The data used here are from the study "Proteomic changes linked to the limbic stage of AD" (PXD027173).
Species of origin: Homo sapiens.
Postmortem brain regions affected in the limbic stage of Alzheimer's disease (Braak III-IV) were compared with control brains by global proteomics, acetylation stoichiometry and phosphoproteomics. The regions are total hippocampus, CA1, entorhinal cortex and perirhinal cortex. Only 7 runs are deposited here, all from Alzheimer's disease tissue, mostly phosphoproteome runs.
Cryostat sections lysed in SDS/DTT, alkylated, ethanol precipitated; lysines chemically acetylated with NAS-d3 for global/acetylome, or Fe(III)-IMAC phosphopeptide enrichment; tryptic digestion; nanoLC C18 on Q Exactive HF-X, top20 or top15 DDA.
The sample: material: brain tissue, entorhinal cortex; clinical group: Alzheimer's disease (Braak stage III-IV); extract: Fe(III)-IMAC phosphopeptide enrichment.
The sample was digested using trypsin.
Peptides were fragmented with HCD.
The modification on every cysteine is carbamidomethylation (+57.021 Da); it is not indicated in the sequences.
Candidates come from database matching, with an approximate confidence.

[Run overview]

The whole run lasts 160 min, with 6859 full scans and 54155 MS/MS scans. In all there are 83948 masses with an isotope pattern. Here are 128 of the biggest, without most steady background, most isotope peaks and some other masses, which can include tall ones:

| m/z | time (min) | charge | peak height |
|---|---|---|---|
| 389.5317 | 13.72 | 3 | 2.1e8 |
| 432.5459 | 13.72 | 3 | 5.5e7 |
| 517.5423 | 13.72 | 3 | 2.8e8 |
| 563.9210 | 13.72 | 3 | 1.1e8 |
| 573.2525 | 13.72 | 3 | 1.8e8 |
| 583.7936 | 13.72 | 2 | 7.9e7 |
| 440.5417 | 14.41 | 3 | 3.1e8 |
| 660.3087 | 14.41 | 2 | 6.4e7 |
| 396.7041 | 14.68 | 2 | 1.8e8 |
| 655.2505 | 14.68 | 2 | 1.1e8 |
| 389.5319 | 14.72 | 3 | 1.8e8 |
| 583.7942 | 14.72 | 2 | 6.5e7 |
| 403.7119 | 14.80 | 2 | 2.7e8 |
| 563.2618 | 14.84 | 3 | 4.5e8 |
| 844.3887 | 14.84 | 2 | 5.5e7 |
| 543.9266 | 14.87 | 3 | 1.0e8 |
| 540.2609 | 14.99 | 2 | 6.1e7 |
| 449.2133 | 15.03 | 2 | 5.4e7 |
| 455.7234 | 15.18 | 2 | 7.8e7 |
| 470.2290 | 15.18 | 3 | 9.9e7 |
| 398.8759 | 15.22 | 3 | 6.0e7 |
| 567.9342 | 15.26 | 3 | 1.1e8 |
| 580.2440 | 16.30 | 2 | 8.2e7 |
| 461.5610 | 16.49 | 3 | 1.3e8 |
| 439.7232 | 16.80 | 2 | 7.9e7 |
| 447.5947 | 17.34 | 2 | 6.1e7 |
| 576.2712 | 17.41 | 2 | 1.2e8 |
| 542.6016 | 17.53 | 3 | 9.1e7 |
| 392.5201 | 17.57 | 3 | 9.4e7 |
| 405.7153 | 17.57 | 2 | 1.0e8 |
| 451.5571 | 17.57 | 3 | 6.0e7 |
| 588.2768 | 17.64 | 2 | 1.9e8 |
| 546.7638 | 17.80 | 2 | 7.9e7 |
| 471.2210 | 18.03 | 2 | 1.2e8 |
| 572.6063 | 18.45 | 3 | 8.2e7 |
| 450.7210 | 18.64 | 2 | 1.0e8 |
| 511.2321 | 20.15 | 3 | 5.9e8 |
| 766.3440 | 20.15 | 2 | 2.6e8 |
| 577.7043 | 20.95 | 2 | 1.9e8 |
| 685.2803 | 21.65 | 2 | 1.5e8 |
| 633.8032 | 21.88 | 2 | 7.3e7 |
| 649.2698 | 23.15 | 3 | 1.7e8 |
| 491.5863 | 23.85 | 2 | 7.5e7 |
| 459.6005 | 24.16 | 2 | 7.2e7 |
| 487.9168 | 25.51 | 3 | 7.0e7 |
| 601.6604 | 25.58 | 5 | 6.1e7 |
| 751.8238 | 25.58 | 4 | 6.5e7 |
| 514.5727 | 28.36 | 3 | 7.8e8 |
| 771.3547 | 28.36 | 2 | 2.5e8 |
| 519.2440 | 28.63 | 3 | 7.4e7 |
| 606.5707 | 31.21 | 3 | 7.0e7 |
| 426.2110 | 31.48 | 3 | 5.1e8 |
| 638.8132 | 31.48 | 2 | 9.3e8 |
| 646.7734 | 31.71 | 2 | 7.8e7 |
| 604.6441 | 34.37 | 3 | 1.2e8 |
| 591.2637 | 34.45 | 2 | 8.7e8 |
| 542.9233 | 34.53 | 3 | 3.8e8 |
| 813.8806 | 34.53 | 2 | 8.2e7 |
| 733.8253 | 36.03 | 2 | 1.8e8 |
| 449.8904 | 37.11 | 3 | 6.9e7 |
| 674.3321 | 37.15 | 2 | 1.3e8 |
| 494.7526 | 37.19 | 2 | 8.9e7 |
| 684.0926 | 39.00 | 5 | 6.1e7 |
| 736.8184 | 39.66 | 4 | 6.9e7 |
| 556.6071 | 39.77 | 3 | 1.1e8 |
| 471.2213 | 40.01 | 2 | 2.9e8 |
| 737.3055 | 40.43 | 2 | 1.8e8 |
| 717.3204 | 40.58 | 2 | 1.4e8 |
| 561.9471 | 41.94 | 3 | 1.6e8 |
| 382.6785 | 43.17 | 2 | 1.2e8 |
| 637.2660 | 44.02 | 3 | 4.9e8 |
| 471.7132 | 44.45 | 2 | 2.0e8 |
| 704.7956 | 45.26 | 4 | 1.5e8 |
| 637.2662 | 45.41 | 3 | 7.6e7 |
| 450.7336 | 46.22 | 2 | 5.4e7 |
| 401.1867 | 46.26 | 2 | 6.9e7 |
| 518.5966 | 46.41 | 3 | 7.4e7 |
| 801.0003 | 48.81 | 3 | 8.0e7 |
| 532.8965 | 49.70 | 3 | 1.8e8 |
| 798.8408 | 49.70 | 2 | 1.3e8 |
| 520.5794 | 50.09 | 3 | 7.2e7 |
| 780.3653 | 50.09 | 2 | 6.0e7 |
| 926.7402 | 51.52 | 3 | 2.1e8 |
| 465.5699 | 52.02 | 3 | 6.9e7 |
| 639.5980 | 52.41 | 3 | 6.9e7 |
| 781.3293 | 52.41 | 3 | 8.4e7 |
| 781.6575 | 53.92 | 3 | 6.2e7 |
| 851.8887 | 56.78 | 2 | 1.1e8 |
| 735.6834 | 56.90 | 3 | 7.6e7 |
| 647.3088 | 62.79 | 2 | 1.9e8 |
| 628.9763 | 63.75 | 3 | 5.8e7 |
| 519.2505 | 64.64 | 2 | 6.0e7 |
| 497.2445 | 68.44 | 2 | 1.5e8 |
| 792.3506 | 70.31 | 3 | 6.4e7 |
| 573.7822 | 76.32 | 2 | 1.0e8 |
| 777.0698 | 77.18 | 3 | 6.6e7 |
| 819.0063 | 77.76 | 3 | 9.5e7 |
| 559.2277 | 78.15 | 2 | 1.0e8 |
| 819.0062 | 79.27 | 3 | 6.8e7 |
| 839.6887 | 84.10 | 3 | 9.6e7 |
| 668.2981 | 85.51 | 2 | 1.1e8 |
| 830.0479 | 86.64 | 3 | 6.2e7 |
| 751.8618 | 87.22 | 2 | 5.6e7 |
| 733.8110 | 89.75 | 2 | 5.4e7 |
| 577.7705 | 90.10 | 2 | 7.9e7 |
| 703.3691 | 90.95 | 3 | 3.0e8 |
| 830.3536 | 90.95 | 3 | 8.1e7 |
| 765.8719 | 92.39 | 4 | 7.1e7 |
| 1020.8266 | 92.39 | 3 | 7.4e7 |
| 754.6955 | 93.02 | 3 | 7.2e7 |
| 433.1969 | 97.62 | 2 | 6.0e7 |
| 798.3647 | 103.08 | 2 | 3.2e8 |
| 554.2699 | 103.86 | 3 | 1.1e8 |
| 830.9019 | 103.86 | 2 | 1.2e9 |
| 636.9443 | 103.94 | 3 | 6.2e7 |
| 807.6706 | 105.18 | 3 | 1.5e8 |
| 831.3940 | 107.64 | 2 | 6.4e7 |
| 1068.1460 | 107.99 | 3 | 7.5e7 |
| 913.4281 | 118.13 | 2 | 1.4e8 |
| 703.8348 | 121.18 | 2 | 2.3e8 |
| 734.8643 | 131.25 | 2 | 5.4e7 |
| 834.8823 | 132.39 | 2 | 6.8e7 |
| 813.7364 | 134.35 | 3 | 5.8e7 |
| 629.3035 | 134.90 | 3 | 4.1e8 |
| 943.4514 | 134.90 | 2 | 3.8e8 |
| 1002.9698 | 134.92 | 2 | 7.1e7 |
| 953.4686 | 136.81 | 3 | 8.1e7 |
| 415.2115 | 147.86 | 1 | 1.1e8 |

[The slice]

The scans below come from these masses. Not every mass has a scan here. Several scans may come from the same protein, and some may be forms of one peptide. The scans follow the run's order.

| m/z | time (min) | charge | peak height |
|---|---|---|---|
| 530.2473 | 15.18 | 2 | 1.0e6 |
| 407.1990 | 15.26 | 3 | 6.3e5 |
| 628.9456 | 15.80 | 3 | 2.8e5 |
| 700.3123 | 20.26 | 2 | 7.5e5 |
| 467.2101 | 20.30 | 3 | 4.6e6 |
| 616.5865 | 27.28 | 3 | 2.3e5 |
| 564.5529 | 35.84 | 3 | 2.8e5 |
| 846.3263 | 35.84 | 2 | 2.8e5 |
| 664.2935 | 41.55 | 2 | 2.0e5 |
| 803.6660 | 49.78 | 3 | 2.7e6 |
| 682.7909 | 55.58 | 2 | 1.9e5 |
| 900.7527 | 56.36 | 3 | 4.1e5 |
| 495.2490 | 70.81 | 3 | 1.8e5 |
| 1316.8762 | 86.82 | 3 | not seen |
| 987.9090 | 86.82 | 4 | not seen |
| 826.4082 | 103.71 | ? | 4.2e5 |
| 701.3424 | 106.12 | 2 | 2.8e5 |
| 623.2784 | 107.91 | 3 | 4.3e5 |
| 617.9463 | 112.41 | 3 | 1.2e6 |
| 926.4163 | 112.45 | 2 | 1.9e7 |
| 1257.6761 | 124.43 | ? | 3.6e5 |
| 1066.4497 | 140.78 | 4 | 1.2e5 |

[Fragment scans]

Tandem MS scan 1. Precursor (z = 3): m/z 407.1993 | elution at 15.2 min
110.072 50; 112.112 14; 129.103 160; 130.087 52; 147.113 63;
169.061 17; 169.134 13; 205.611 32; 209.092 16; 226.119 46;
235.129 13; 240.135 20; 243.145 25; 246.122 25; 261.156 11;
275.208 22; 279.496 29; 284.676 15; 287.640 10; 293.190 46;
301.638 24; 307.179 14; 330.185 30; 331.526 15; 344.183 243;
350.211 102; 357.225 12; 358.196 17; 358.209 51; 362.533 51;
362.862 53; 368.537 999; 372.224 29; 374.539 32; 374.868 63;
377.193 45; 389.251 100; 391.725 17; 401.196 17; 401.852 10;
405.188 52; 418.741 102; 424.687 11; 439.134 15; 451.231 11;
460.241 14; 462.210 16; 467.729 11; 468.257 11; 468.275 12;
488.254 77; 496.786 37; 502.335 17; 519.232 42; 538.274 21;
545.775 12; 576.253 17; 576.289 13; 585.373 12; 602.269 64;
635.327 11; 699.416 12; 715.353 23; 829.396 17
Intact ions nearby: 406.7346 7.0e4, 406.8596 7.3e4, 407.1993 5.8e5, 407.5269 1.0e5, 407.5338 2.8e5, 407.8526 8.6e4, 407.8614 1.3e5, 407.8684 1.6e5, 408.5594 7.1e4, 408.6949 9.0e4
Likeliest peptide: EGVHGGT(ph)LNKK
Match probability: 0.99
Alternative assignments: none found
From: Isoform IIb of Profilin-2 (PFN2, P35080-2)
Peak assignments: 110.072 [imm(H)]; 129.103 [y1-H2O]; 130.087 [y1-NH3]; 147.113 [y1]; 169.061 [b2-H2O]; 275.208 [y2]; 293.190 [y5-H3PO4^2]; 350.211 [y7-H3PO4^2]; 372.224 [y3-NH3]; 374.539 [p-H3PO4^3]; 389.251 [y3]; 401.196 [p-H2O^3]; 405.188 [b4-H2O]; 418.741 [y8-H3PO4^2]; 462.210 [b5-H2O]; 467.729 [y8^2]; 468.275 [y9-H3PO4^2]; 488.254 [b10-H3PO4^2]; 496.786 [y10-H3PO4^2]; 502.335 [y4]; 519.232 [b6-H2O]; 545.775 [y10^2]; 585.373 [y5-H3PO4]; 699.416 [y7-H3PO4]

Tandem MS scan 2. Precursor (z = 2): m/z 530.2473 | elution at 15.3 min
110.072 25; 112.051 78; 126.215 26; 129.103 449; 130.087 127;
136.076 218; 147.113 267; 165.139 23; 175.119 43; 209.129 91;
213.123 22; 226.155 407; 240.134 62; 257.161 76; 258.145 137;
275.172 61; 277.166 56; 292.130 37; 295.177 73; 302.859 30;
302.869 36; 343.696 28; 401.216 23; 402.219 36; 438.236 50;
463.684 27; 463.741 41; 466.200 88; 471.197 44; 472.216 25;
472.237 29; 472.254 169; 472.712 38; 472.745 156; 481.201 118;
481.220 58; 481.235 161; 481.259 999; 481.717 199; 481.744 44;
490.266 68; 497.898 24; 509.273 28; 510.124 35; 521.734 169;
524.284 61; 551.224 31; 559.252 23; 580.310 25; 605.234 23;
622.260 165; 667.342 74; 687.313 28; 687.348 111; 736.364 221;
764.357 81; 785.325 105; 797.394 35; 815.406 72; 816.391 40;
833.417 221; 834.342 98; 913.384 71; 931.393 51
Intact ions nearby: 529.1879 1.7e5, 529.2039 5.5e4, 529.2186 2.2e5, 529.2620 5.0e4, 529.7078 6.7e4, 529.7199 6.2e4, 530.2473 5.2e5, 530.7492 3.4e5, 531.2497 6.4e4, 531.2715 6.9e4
Likeliest peptide: KPS(ph)SAAYQK
Match probability: 0.98
Alternative assignments: none found
From: Syndecan-2 (SDC2, P34741)
Peak assignments: 129.103 [y1-H2O]; 130.087 [y1-NH3]; 136.076 [imm(Y)]; 147.113 [y1]; 209.129 [b2-NH3]; 226.155 [b2]; 257.161 [y2-H2O]; 258.145 [y2-NH3]; 275.172 [y2]; 292.130 [internal YQ]; 295.177 [b3-H3PO4]; 438.236 [y3]; 466.200 [y8^2]; 481.259 [p-H3PO4^2]; 509.273 [y4]; 521.734 [p-NH3^2]; 524.284 [b6-H3PO4]; 551.224 [b5]; 580.310 [y5]; 605.234 [b6-NH3]; 622.260 [b6]; 667.342 [y6]; 687.348 [b7-H3PO4]; 736.364 [y7-H3PO4]; 785.325 [b7]; 815.406 [b8-H3PO4]; 833.417 [y8-H3PO4]; 834.342 [y7]; 913.384 [b8]; 931.393 [y8]

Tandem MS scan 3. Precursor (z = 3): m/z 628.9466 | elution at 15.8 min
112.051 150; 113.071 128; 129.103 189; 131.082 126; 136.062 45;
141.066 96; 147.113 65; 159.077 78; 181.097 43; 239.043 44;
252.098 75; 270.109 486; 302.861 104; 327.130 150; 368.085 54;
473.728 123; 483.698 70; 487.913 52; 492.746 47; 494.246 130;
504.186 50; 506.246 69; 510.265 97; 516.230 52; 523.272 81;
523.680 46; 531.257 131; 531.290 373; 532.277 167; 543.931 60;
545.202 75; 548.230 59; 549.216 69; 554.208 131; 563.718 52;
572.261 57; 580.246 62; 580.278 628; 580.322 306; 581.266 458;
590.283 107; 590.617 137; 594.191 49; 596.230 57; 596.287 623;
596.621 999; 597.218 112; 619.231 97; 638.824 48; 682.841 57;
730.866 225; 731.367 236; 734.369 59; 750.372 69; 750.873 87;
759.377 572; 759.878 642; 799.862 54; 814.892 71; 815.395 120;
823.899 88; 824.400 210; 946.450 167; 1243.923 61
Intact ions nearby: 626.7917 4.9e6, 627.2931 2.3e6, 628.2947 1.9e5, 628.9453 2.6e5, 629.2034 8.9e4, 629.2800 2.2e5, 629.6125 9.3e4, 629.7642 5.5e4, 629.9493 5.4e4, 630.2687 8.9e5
Likeliest peptide: S(ph)AEGPSTTKPDDKEQSK
Match probability: 0.90
Alternative assignments: none found
From: Microtubule-associated protein 6 (MAP6, Q96JE9)
Peak assignments: 129.103 [y1-H2O]; 141.066 [b2-H3PO4]; 147.113 [y1]; 239.043 [b2]; 270.109 [b3-H3PO4]; 327.130 [b4-H3PO4]; 368.085 [b3]; 473.728 [y8^2]; 596.287 [p-H3PO4^3]; 596.621 [p-H3PO4^3 iso1]; 638.824 [y11^2]; 730.866 [y13^2]; 731.367 [y13^2 iso1]; 734.369 [y6]; 750.372 [y14-H2O^2]; 750.873 [y14-H2O^2 iso1]; 759.377 [y14^2]; 759.878 [y14^2 iso1]; 814.892 [y15-H2O^2]; 815.395 [y15-H2O^2 iso1]; 823.899 [y15^2]; 946.450 [y8]

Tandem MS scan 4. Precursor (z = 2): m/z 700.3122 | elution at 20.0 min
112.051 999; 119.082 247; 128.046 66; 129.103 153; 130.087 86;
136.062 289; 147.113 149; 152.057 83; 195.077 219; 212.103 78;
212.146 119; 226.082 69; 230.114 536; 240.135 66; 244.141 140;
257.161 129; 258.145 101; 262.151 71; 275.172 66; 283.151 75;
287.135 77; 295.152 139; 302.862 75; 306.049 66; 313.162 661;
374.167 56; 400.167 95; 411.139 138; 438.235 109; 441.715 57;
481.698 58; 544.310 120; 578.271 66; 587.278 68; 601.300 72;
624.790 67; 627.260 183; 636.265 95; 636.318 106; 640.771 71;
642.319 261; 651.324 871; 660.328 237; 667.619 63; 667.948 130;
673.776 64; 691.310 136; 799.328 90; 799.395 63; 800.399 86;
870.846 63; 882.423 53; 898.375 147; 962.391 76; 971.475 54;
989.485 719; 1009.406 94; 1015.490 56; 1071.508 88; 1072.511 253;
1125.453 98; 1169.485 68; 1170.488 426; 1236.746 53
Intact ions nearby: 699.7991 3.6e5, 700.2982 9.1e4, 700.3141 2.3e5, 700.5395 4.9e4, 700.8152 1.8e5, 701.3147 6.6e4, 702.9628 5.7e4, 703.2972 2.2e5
Likeliest peptide: RSS(ph)PPGHYYQK
Match probability: 0.98
Alternative assignments: none found
From: OCIA domain-containing protein 1 (OCIAD1, Q9NX40)
Peak assignments: 129.103 [y1-H2O]; 130.087 [y1-NH3]; 147.113 [y1]; 244.141 [b2]; 257.161 [y2-H2O]; 258.145 [y2-NH3]; 275.172 [y2]; 313.162 [b3-H3PO4]; 400.167 [b7^2]; 411.139 [b3]; 438.235 [y3]; 481.698 [b8^2]; 578.271 [b10-H3PO4^2]; 601.300 [y4]; 627.260 [b10^2]; 651.324 [p-H3PO4^2]; 691.310 [p-H2O^2]; 799.328 [b7]; 962.391 [b8]; 989.485 [y8]; 1125.453 [b9]

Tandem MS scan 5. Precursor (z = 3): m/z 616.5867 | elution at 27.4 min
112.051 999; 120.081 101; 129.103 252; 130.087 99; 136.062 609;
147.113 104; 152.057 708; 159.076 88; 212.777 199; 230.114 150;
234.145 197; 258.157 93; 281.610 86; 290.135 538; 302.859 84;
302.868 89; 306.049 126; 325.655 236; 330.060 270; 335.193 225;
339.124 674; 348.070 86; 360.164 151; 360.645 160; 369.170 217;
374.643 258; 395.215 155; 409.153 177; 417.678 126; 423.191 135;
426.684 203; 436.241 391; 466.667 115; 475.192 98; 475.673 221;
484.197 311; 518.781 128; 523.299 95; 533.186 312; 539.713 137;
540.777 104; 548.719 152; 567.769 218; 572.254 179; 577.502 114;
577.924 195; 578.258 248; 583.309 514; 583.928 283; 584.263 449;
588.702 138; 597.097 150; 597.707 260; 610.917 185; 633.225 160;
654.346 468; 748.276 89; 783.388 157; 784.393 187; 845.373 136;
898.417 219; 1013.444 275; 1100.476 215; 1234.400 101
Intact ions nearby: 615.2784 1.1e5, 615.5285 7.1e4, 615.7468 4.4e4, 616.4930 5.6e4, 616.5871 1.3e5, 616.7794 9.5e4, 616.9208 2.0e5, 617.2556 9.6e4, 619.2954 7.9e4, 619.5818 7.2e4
Likeliest peptide: RTHS(ph)DASDDEAFTTSK
Match probability: 0.99
Alternative assignments: none found
From: Rho GTPase-activating protein 5 (ARHGAP5, Q13017)
Peak assignments: 120.081 [imm(F)]; 129.103 [y1-H2O]; 130.087 [y1-NH3]; 147.113 [y1]; 159.076 [internal AS]; 234.145 [y2]; 258.157 [b2]; 281.610 [b4^2]; 290.135 [b5-H3PO4^2]; 325.655 [b6-H3PO4^2]; 335.193 [y3]; 339.124 [b5^2]; 369.170 [b7-H3PO4^2]; 374.643 [b6^2]; 395.215 [b3]; 409.153 [b7-H2O^2]; 426.684 [b8-H3PO4^2]; 436.241 [y4]; 466.667 [b8-H2O^2]; 475.673 [b8^2]; 484.197 [b9-H3PO4^2]; 533.186 [b9^2]; 548.719 [b10-H3PO4^2]; 583.309 [y5]; 583.928 [p-H3PO4^3]; 584.263 [p-H3PO4^3 iso1]; 588.702 [b10-H2O^2]; 597.707 [b10^2]; 610.917 [p-NH3^3]; 633.225 [b11^2]; 654.346 [y6]; 748.276 [b6]; 783.388 [y7]; 898.417 [y8]; 1013.444 [y9]; 1100.476 [y10]

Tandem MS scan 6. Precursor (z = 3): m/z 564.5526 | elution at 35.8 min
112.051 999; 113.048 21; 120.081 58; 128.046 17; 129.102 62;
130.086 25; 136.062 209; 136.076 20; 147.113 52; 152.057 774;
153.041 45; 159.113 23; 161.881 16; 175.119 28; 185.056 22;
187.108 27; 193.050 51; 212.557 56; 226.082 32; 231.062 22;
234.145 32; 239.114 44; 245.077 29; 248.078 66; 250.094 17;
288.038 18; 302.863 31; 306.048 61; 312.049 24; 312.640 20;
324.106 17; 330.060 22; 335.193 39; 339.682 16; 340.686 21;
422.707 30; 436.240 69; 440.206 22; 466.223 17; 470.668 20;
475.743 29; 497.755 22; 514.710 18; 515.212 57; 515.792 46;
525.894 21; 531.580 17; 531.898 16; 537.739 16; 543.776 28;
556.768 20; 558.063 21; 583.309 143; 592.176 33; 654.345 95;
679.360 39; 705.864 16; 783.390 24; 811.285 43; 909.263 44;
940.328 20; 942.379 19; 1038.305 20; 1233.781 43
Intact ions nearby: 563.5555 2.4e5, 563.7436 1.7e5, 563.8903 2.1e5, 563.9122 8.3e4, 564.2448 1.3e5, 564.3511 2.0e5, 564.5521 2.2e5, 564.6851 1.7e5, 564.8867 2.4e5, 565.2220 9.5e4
Against scan 5, the neutral mass is about 156.10 Da lighter. Shared peaks include scan 5's y1, y2, y3, y4, y5, y6 and y7. Moved by the same mass: that scan's b3 to 239.114 (b2 here), b6 to 592.176 (b5 here).
Likeliest peptide: THS(ph)DASDDEAFTTSK
Match probability: 0.85
Alternative assignments: THSDAS(ph)DDEAFTTSK [0.15]
Localization is not certain.
From: Rho GTPase-activating protein 5 (ARHGAP5, Q13017)
Peak assignments, assuming the first: 120.081 [imm(F)]; 129.102 [y1-H2O]; 130.086 [y1-NH3]; 147.113 [y1]; 234.145 [y2]; 239.114 [b2]; 335.193 [y3]; 436.240 [y4]; 470.668 [b9-H3PO4^2]; 531.898 [p-H3PO4^3]; 583.309 [y5]; 592.176 [b5]; 654.345 [y6]; 783.390 [y7]; 811.285 [b8-H3PO4]; 909.263 [b8]; 940.328 [b9-H3PO4]; 1038.305 [b9]

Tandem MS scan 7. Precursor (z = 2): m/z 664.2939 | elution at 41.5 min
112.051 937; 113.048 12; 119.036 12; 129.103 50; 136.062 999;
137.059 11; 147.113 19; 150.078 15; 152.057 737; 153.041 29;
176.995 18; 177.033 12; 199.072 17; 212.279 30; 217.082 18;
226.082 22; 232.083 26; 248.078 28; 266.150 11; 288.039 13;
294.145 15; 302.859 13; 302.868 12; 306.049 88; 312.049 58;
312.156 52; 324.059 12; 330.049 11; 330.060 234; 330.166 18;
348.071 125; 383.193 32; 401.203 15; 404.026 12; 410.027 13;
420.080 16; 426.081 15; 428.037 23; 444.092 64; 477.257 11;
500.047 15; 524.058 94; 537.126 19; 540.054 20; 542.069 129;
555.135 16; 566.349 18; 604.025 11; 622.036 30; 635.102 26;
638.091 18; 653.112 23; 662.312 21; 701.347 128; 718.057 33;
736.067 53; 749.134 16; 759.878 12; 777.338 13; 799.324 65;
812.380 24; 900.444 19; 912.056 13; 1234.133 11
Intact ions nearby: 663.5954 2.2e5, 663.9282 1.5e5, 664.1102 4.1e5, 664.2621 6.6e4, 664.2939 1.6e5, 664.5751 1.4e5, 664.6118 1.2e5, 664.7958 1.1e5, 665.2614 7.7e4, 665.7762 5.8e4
Likeliest peptide: ESLAQPVSDSS(ph)K
Match probability: 0.40
Alternative assignments: ESLAQPVSDS(ph)SK [0.25]; ESLAQPVS(ph)DSSK [0.20]
Localization is not certain.
From: Microtubule-associated protein 6 (MAP6, Q96JE9)
Peak assignments, assuming the first: 129.103 [y1-H2O]; 147.113 [y1]; 199.072 [b2-H2O]; 217.082 [b2]; 312.156 [b3-H2O]; 330.166 [b3]; 383.193 [b4-H2O]; 401.203 [b4]; 701.347 [y7-H3PO4]; 799.324 [y7]; 900.444 [y9-H3PO4]

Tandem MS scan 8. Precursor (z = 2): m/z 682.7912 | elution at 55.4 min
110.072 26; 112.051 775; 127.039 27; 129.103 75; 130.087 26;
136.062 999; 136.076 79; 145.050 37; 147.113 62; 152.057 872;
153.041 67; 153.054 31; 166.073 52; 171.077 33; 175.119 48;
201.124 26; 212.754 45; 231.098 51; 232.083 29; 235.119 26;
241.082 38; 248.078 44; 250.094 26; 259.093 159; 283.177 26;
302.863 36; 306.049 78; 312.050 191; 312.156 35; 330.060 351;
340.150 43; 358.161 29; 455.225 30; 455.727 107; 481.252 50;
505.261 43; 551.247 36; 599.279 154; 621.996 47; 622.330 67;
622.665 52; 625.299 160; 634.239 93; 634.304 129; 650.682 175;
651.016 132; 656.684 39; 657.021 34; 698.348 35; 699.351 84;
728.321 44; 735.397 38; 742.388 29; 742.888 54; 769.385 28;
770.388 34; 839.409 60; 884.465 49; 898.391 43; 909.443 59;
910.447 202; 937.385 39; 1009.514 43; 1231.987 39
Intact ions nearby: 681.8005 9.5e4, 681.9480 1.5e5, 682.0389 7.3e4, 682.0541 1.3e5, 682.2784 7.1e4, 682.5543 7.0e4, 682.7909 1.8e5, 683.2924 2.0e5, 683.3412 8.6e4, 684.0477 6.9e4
Likeliest peptide: EEVAS(ph)AVSSSYR
Match probability: 0.90
Alternative assignments: none found
From: Microtubule-associated protein 6 (MAP6, Q96JE9)
Peak assignments: 136.076 [imm(Y)]; 175.119 [y1]; 231.098 [a2]; 241.082 [b2-H2O]; 259.093 [b2]; 340.150 [b3-H2O]; 358.161 [b3]; 455.225 [y9-H3PO4^2]; 599.279 [y5]; 698.348 [y6]; 769.385 [y7]; 909.443 [y9-H3PO4]

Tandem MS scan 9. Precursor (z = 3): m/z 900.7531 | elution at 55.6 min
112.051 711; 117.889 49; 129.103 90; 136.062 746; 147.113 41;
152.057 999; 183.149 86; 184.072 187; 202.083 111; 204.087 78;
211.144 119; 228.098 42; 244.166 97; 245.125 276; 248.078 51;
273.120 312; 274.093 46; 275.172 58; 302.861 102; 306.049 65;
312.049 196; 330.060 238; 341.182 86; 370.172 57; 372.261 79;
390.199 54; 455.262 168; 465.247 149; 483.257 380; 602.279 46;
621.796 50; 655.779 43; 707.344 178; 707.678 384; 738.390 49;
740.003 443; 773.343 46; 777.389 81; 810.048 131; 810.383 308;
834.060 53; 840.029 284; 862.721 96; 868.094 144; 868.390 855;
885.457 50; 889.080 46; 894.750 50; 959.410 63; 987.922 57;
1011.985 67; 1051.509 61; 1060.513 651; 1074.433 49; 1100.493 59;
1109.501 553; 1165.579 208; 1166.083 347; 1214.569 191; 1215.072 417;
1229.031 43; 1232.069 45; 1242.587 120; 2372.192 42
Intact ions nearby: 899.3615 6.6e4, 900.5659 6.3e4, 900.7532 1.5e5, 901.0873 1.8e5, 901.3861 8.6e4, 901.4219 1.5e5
Likeliest peptide: GSGAPLPPS(ph)GSKDQVGGGGEFGGHDKPK
Match probability: 0.45
Alternative assignments: GSGAPLPPSGS(ph)KDQVGGGGEFGGHDKPK [0.45]
Localization is not certain.
From: Vesicular inhibitory amino acid transporter (SLC32A1, Q9H598)
Peak assignments, assuming the first: 129.103 [y1-H2O]; 147.113 [y1]; 184.072 [b3-H2O]; 202.083 [b3]; 244.166 [y2]; 245.125 [a4]; 273.120 [b4]; 341.182 [internal DKP]; 370.172 [b5]; 372.261 [y3]; 455.262 [a6]; 465.247 [b6-H2O]; 483.257 [b6]; 621.796 [y13^2]; 738.390 [y7]; 868.094 [p-H3PO4^3]; 885.457 [y8]; 894.750 [p-H2O^3]; 1011.985 [y21-H3PO4^2]; 1060.513 [y22-H3PO4^2]; 1100.493 [y22-H2O^2]; 1109.501 [y22^2]; 1165.579 [y24-H3PO4^2]; 1166.083 [y24-H3PO4^2 iso1]; 1214.569 [y24^2]; 1215.072 [y24^2 iso1]; 1242.587 [y13]

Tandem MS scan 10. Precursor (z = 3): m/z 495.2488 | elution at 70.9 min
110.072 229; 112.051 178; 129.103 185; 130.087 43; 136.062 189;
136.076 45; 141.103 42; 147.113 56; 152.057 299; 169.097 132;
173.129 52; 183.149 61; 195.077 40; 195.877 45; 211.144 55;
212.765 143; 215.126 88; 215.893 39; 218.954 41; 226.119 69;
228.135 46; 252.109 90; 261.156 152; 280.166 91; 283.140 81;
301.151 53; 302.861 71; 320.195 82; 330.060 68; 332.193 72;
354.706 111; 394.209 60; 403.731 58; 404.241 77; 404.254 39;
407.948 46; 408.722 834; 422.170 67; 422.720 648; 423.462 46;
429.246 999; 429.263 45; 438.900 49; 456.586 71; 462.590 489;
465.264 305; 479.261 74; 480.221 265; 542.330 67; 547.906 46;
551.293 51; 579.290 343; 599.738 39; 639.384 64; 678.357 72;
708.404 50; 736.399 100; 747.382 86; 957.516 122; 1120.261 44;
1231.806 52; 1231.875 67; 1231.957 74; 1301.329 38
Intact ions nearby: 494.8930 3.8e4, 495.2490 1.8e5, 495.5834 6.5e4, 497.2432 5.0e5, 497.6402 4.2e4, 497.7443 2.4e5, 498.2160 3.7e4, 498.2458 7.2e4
Likeliest peptide: HNLDVVS(ph)PIPANK
Match probability: 0.99
Alternative assignments: none found
From: Rho GTPase-activating protein 5 (ARHGAP5, Q13017)
Peak assignments: 110.072 [imm(H)]; 129.103 [y1-H2O]; 130.087 [y1-NH3]; 141.103 [internal PA-CO]; 147.113 [y1]; 169.097 [internal PA]; 183.149 [internal PI-CO]; 211.144 [internal PI]; 215.126 [y4^2]; 228.135 [internal NL]; 252.109 [b2]; 261.156 [y2]; 283.140 [internal PAN]; 320.195 [y6^2]; 332.193 [y3]; 354.706 [y7-H3PO4^2]; 404.241 [y8-H3PO4^2]; 422.720 [b8-H3PO4^2]; 429.246 [y4]; 462.590 [p-H3PO4^3]; 479.261 [b9-H3PO4^2]; 480.221 [b4]; 542.330 [y5]; 551.293 [a5]; 579.290 [b5]; 639.384 [y6]; 678.357 [b6]; 708.404 [y7-H3PO4]; 747.382 [b7-H3PO4]; 957.516 [b9-H3PO4]

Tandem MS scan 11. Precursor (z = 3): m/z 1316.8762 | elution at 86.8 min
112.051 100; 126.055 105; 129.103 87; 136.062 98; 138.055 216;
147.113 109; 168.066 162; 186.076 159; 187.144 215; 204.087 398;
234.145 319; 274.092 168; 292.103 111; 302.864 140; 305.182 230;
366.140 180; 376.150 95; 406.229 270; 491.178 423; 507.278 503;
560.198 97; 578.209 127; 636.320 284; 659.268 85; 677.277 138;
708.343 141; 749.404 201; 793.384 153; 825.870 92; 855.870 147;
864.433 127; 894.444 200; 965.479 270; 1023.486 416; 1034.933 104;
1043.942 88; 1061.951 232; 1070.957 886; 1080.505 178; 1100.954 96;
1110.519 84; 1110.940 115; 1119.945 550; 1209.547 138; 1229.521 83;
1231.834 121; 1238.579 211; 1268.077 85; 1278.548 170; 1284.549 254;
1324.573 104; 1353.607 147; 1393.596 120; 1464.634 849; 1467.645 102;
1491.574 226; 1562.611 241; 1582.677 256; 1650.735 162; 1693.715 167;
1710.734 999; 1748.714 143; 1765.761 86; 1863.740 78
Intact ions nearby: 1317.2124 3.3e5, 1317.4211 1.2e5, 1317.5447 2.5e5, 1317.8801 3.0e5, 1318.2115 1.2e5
Likeliest peptide: TINNQHSVESQDNDQPDYDSVAS(ph)DEDTDLETTASK
Match probability: 0.99
Alternative assignments: none found
From: ARF GTPase-activating protein GIT2 (GIT2, Q14161)
Peak assignments: 129.103 [y1-H2O]; 147.113 [y1]; 187.144 [a2]; 234.145 [y2]; 305.182 [y3]; 376.150 [internal PDY]; 406.229 [y4]; 491.178 [internal PDYD]; 507.278 [y5]; 578.209 [internal PDYDS]; 636.320 [y6]; 677.277 [internal PDYDSV]; 708.343 [b6]; 749.404 [y7]; 825.870 [y16-H3PO4^2]; 855.870 [b15^2]; 864.433 [y8]; 894.444 [b8]; 965.479 [y9]; 1023.486 [b9]; 1034.933 [b18-NH3^2]; 1070.957 [y20-H3PO4^2]; 1080.505 [y10]; 1100.954 [b19^2]; 1110.519 [b10]; 1110.940 [y20-H2O^2]; 1119.945 [y20^2]; 1209.547 [y11]; 1229.521 [b22^2]; 1238.579 [b11]; 1324.573 [y12]; 1353.607 [b12]; 1393.596 [y13-H3PO4]; 1464.634 [y14-H3PO4]; 1467.645 [b13]; 1491.574 [y13]; 1562.611 [y14]; 1582.677 [b14]; 1650.735 [y16-H3PO4]; 1693.715 [b15-NH3]; 1710.734 [b15]; 1748.714 [y16]; 1765.761 [y17-H3PO4]; 1863.740 [y17]

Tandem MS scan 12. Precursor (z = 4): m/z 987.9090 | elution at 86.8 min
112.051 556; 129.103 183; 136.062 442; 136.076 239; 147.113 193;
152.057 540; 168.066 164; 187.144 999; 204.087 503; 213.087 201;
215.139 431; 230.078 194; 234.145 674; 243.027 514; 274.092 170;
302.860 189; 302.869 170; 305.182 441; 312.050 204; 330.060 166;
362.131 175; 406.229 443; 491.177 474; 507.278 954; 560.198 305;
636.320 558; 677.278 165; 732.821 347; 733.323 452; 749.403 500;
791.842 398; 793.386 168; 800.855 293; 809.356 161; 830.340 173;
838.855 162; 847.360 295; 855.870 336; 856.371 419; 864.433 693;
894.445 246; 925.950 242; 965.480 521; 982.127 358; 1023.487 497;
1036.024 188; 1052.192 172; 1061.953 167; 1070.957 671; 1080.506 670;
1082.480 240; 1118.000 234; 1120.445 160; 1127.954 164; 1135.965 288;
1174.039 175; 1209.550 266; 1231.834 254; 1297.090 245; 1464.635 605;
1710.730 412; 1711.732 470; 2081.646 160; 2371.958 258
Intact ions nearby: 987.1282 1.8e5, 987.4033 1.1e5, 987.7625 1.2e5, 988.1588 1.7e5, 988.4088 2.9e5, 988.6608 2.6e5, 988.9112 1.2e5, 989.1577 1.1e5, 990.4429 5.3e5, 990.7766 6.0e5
The same neutral mass as scan 11, at another charge and at about the same time. Shared peaks include that scan's y4, y5, y6, y7, y8, y9, y10 and y11.
Likeliest peptide: TINNQHSVESQDNDQPDYDSVAS(ph)DEDTDLETTASK
Match probability: 0.98
Alternative assignments: none found
From: ARF GTPase-activating protein GIT2 (GIT2, Q14161)
Peak assignments: 129.103 [y1-H2O]; 136.076 [imm(Y)]; 147.113 [y1]; 187.144 [a2]; 213.087 [internal PD]; 215.139 [b2]; 230.078 [internal DN]; 234.145 [y2]; 305.182 [y3]; 406.229 [y4]; 491.177 [internal PDYD]; 507.278 [y5]; 636.320 [y6]; 677.278 [internal PDYDSV]; 732.821 [y14-H3PO4^2]; 733.323 [y14-H3PO4^2 iso1]; 749.403 [y7]; 791.842 [b14^2]; 847.360 [b15-NH3^2]; 855.870 [b15^2]; 856.371 [b15^2 iso1]; 864.433 [y8]; 894.445 [b8]; 965.480 [y9]; 1023.487 [b9]; 1070.957 [y20-H3PO4^2]; 1080.506 [y10]; 1135.965 [b20-NH3^2]; 1209.550 [y11]; 1464.635 [y14-H3PO4]; 1710.730 [b15]; 1711.732 [b15 iso1]

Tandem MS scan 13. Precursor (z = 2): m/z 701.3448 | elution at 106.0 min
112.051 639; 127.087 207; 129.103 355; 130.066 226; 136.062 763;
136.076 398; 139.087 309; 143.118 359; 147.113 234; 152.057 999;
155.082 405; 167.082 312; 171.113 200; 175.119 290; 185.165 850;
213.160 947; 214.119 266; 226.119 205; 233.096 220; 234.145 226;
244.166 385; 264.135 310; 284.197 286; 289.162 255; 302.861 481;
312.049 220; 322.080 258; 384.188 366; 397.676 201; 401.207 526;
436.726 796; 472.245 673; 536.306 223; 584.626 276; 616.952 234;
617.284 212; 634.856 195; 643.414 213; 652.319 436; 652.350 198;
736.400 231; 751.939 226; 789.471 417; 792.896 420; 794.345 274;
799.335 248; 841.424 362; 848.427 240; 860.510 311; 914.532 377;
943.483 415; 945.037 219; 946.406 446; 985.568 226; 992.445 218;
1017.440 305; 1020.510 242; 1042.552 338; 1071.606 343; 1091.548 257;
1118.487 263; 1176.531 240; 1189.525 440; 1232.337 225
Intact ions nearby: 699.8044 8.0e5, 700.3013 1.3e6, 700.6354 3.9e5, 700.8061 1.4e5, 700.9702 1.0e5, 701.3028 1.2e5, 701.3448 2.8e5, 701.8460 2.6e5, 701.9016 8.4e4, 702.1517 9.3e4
Likeliest peptide: VLATAFDT(ph)TLGGR
Match probability: 0.50
Alternative assignments: VLATAFDTT(ph)LGGR [0.45]
Localization is not certain.
From: Heat shock 70 kDa protein 4 (HSPA4, P34932)
Peak assignments, assuming the first: 175.119 [y1]; 185.165 [a2]; 213.160 [b2]; 284.197 [b3]; 289.162 [y3]; 652.350 [p-H3PO4^2]; 799.335 [y7]; 848.427 [y8-H3PO4]; 946.406 [y8]; 1017.440 [y9]; 1020.510 [y10-H3PO4]; 1091.548 [y11-H3PO4]; 1118.487 [y10]; 1189.525 [y11]

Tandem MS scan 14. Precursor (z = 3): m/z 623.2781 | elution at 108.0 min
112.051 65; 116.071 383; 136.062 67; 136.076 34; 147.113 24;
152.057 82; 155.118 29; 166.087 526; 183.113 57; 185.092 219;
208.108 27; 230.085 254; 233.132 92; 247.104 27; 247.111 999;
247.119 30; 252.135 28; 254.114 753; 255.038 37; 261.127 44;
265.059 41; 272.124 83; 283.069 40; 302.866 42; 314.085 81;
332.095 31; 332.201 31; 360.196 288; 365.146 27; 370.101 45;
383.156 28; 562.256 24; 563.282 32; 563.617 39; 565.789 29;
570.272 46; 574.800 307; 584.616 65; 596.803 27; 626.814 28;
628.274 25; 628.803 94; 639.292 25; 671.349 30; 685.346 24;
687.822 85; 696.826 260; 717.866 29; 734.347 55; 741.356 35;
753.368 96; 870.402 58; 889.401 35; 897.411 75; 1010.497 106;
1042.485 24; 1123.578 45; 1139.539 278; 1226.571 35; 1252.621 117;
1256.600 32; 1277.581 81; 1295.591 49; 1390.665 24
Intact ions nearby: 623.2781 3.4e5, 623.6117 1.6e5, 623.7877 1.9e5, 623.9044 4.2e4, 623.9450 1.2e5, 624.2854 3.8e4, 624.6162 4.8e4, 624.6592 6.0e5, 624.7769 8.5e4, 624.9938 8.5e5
Likeliest peptide: VM(ox)IPTAPHTEYIESS(ph)P
Match probability: 0.90
Alternative assignments: none found
From: Microtubule-associated protein 6 (MAP6, Q96JE9)
Peak assignments: 116.071 [y1]; 136.076 [imm(Y)]; 183.113 [b2-CH4SO]; 185.092 [y2-H3PO4]; 247.111 [b2]; 265.059 [y2-H2O]; 272.124 [y3-H3PO4]; 283.069 [y2]; 332.201 [a3]; 360.196 [b3]; 370.101 [y3]; 628.274 [internal PHTEY]; 628.803 [b11^2]; 685.346 [b12^2]; 741.356 [internal PHTEYI]; 1256.600 [b11]

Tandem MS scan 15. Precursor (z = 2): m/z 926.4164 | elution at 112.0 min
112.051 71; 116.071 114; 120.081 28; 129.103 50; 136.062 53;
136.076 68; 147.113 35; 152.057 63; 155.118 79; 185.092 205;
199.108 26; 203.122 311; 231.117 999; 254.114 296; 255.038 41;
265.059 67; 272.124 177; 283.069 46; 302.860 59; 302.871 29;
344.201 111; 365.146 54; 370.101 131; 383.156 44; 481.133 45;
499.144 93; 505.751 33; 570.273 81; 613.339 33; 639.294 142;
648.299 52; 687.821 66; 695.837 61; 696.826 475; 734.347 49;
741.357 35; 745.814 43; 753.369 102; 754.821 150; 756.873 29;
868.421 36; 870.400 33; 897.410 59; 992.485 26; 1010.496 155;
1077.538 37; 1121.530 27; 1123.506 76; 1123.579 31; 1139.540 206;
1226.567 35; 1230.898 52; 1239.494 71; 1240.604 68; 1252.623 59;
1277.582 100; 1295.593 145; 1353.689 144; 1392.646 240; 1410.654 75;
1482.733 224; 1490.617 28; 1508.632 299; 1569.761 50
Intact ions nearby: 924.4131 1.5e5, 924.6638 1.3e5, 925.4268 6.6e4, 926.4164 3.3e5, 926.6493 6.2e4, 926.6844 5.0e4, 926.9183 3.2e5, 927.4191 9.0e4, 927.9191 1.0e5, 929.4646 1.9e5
Against scan 14, this peptide measures about 15.99 Da lighter. Recurring here: scan 14's y1, y2 and y3. Moved by the same mass: scan 14's b2 to 231.117, b3 to 344.201, b11 to 1240.604.
Likeliest peptide: VMIPTAPHTEYIESS(ph)P
Match probability: 0.99
Alternative assignments: none found
From: Microtubule-associated protein 6 (MAP6, Q96JE9)
Peak assignments: 116.071 [y1]; 136.076 [imm(Y)]; 185.092 [y2-H3PO4]; 199.108 [internal PT]; 203.122 [a2]; 231.117 [b2]; 255.038 [internal SS(ph)]; 265.059 [y2-H2O]; 272.124 [y3-H3PO4]; 283.069 [y2]; 344.201 [b3]; 370.101 [y3]; 481.133 [y4-H2O]; 499.144 [y4]; 613.339 [b6]; 741.357 [internal PHTEYI]; 745.814 [y13-H2O^2]; 754.821 [y13^2]; 1077.538 [b10]; 1239.494 [y10]; 1240.604 [b11]; 1353.689 [b12]; 1410.654 [y13-H3PO4]; 1482.733 [b13]; 1490.617 [y13-H2O]; 1508.632 [y13]; 1569.761 [b14]

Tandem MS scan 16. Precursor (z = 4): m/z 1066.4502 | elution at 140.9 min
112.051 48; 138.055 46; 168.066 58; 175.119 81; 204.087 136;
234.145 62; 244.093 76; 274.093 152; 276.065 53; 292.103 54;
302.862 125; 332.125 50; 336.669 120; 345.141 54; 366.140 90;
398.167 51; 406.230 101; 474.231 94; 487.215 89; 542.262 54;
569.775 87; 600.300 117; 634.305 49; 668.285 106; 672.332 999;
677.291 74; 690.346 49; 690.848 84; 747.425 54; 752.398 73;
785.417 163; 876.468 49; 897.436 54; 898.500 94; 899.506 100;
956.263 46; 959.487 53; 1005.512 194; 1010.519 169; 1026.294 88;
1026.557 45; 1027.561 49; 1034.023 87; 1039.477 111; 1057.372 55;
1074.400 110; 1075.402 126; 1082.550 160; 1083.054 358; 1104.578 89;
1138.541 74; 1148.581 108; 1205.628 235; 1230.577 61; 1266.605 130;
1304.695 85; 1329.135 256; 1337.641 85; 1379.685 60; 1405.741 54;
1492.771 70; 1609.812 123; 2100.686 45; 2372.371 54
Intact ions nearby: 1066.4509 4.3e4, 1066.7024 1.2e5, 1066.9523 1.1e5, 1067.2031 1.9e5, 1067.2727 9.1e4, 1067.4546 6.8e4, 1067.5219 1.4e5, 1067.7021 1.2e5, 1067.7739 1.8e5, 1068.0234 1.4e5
Likeliest peptide: DCFPYNNYPDS(ph)DDDTEAPPPYSPIGDDVQLLPTPSDR
Match probability: 0.60
Alternative assignments: DCFPYNNYPDSDDDT(ph)EAPPPYSPIGDDVQLLPTPSDR [0.30]
Localization is not certain.
From: Rho GTPase-activating protein 5 (ARHGAP5, Q13017)
Peak assignments, assuming the first: 175.119 [y1]; 276.065 [b2]; 336.669 [y6^2]; 474.231 [y4]; 542.262 [internal PPPYS]; 672.332 [y6]; 785.417 [y7]; 898.500 [y8]; 899.506 [y8 iso1]; 1026.557 [y9]; 1027.561 [y9 iso1]; 1034.023 [y19^2]; 1057.372 [b8-NH3]; 1074.400 [b8]; 1075.402 [b8 iso1]; 1082.550 [y20^2]; 1083.054 [y20^2 iso1]

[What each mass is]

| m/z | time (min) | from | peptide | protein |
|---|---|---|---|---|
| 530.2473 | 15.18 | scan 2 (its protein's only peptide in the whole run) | KPS(ph)SAAYQK | SDC2 (rests on one peptide) |
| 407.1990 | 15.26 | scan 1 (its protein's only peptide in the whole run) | EGVHGGT(ph)LNKK | PFN2 (rests on one peptide) |
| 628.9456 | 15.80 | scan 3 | S(ph)AEGPSTTKPDDKEQSK | MAP6 |
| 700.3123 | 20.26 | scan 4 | RSS(ph)PPGHYYQK | OCIAD1 |
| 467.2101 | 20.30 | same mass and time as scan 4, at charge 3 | RSS(ph)PPGHYYQK | OCIAD1 |
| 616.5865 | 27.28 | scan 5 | RTHS(ph)DASDDEAFTTSK | ARHGAP5 |
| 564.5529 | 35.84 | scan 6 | THS(ph)DASDDEAFTTSK (site uncertain) | ARHGAP5 |
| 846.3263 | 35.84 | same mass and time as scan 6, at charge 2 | THS(ph)DASDDEAFTTSK (site uncertain) | ARHGAP5 |
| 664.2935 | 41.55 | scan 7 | ESLAQPVSDSS(ph)K (site uncertain) | MAP6 |
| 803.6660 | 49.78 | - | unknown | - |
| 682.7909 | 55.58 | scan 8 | EEVAS(ph)AVSSSYR | MAP6 |
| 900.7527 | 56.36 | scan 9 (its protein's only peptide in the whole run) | GSGAPLPPS(ph)GSKDQVGGGGEFGGHDKPK (site uncertain) | SLC32A1 (rests on one peptide) |
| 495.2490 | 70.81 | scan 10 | HNLDVVS(ph)PIPANK | ARHGAP5 |
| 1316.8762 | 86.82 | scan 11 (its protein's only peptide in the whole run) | TINNQHSVESQDNDQPDYDSVAS(ph)DEDTDLETTASK | GIT2 (rests on one peptide) |
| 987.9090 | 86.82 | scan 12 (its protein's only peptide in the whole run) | TINNQHSVESQDNDQPDYDSVAS(ph)DEDTDLETTASK | GIT2 (rests on one peptide) |
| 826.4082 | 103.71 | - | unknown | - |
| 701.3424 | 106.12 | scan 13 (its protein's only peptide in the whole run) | VLATAFDT(ph)TLGGR (site uncertain) | HSPA4 (rests on one peptide) |
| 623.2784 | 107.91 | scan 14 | VM(ox)IPTAPHTEYIESS(ph)P | MAP6 |
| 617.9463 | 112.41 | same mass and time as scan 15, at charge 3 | VMIPTAPHTEYIESS(ph)P | MAP6 |
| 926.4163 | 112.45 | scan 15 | VMIPTAPHTEYIESS(ph)P | MAP6 |
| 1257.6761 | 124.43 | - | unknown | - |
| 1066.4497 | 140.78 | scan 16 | DCFPYNNYPDS(ph)DDDTEAPPPYSPIGDDVQLLPTPSDR (site uncertain) | ARHGAP5 |

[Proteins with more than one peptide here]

- Scans 3, 7, 8, 14 and 15: 4 peptides of Microtubule-associated protein 6 (MAP6, Q96JE9). These scans cover residues 291-302, 412-428, 439-450 and 798-813 of its 813 residues.
- Scans 5, 6, 10 and 16: 4 peptides of Rho GTPase-activating protein 5 (ARHGAP5, Q13017). These scans cover residues 759-771, 971-1007 and 1170-1185 of its 1502 residues.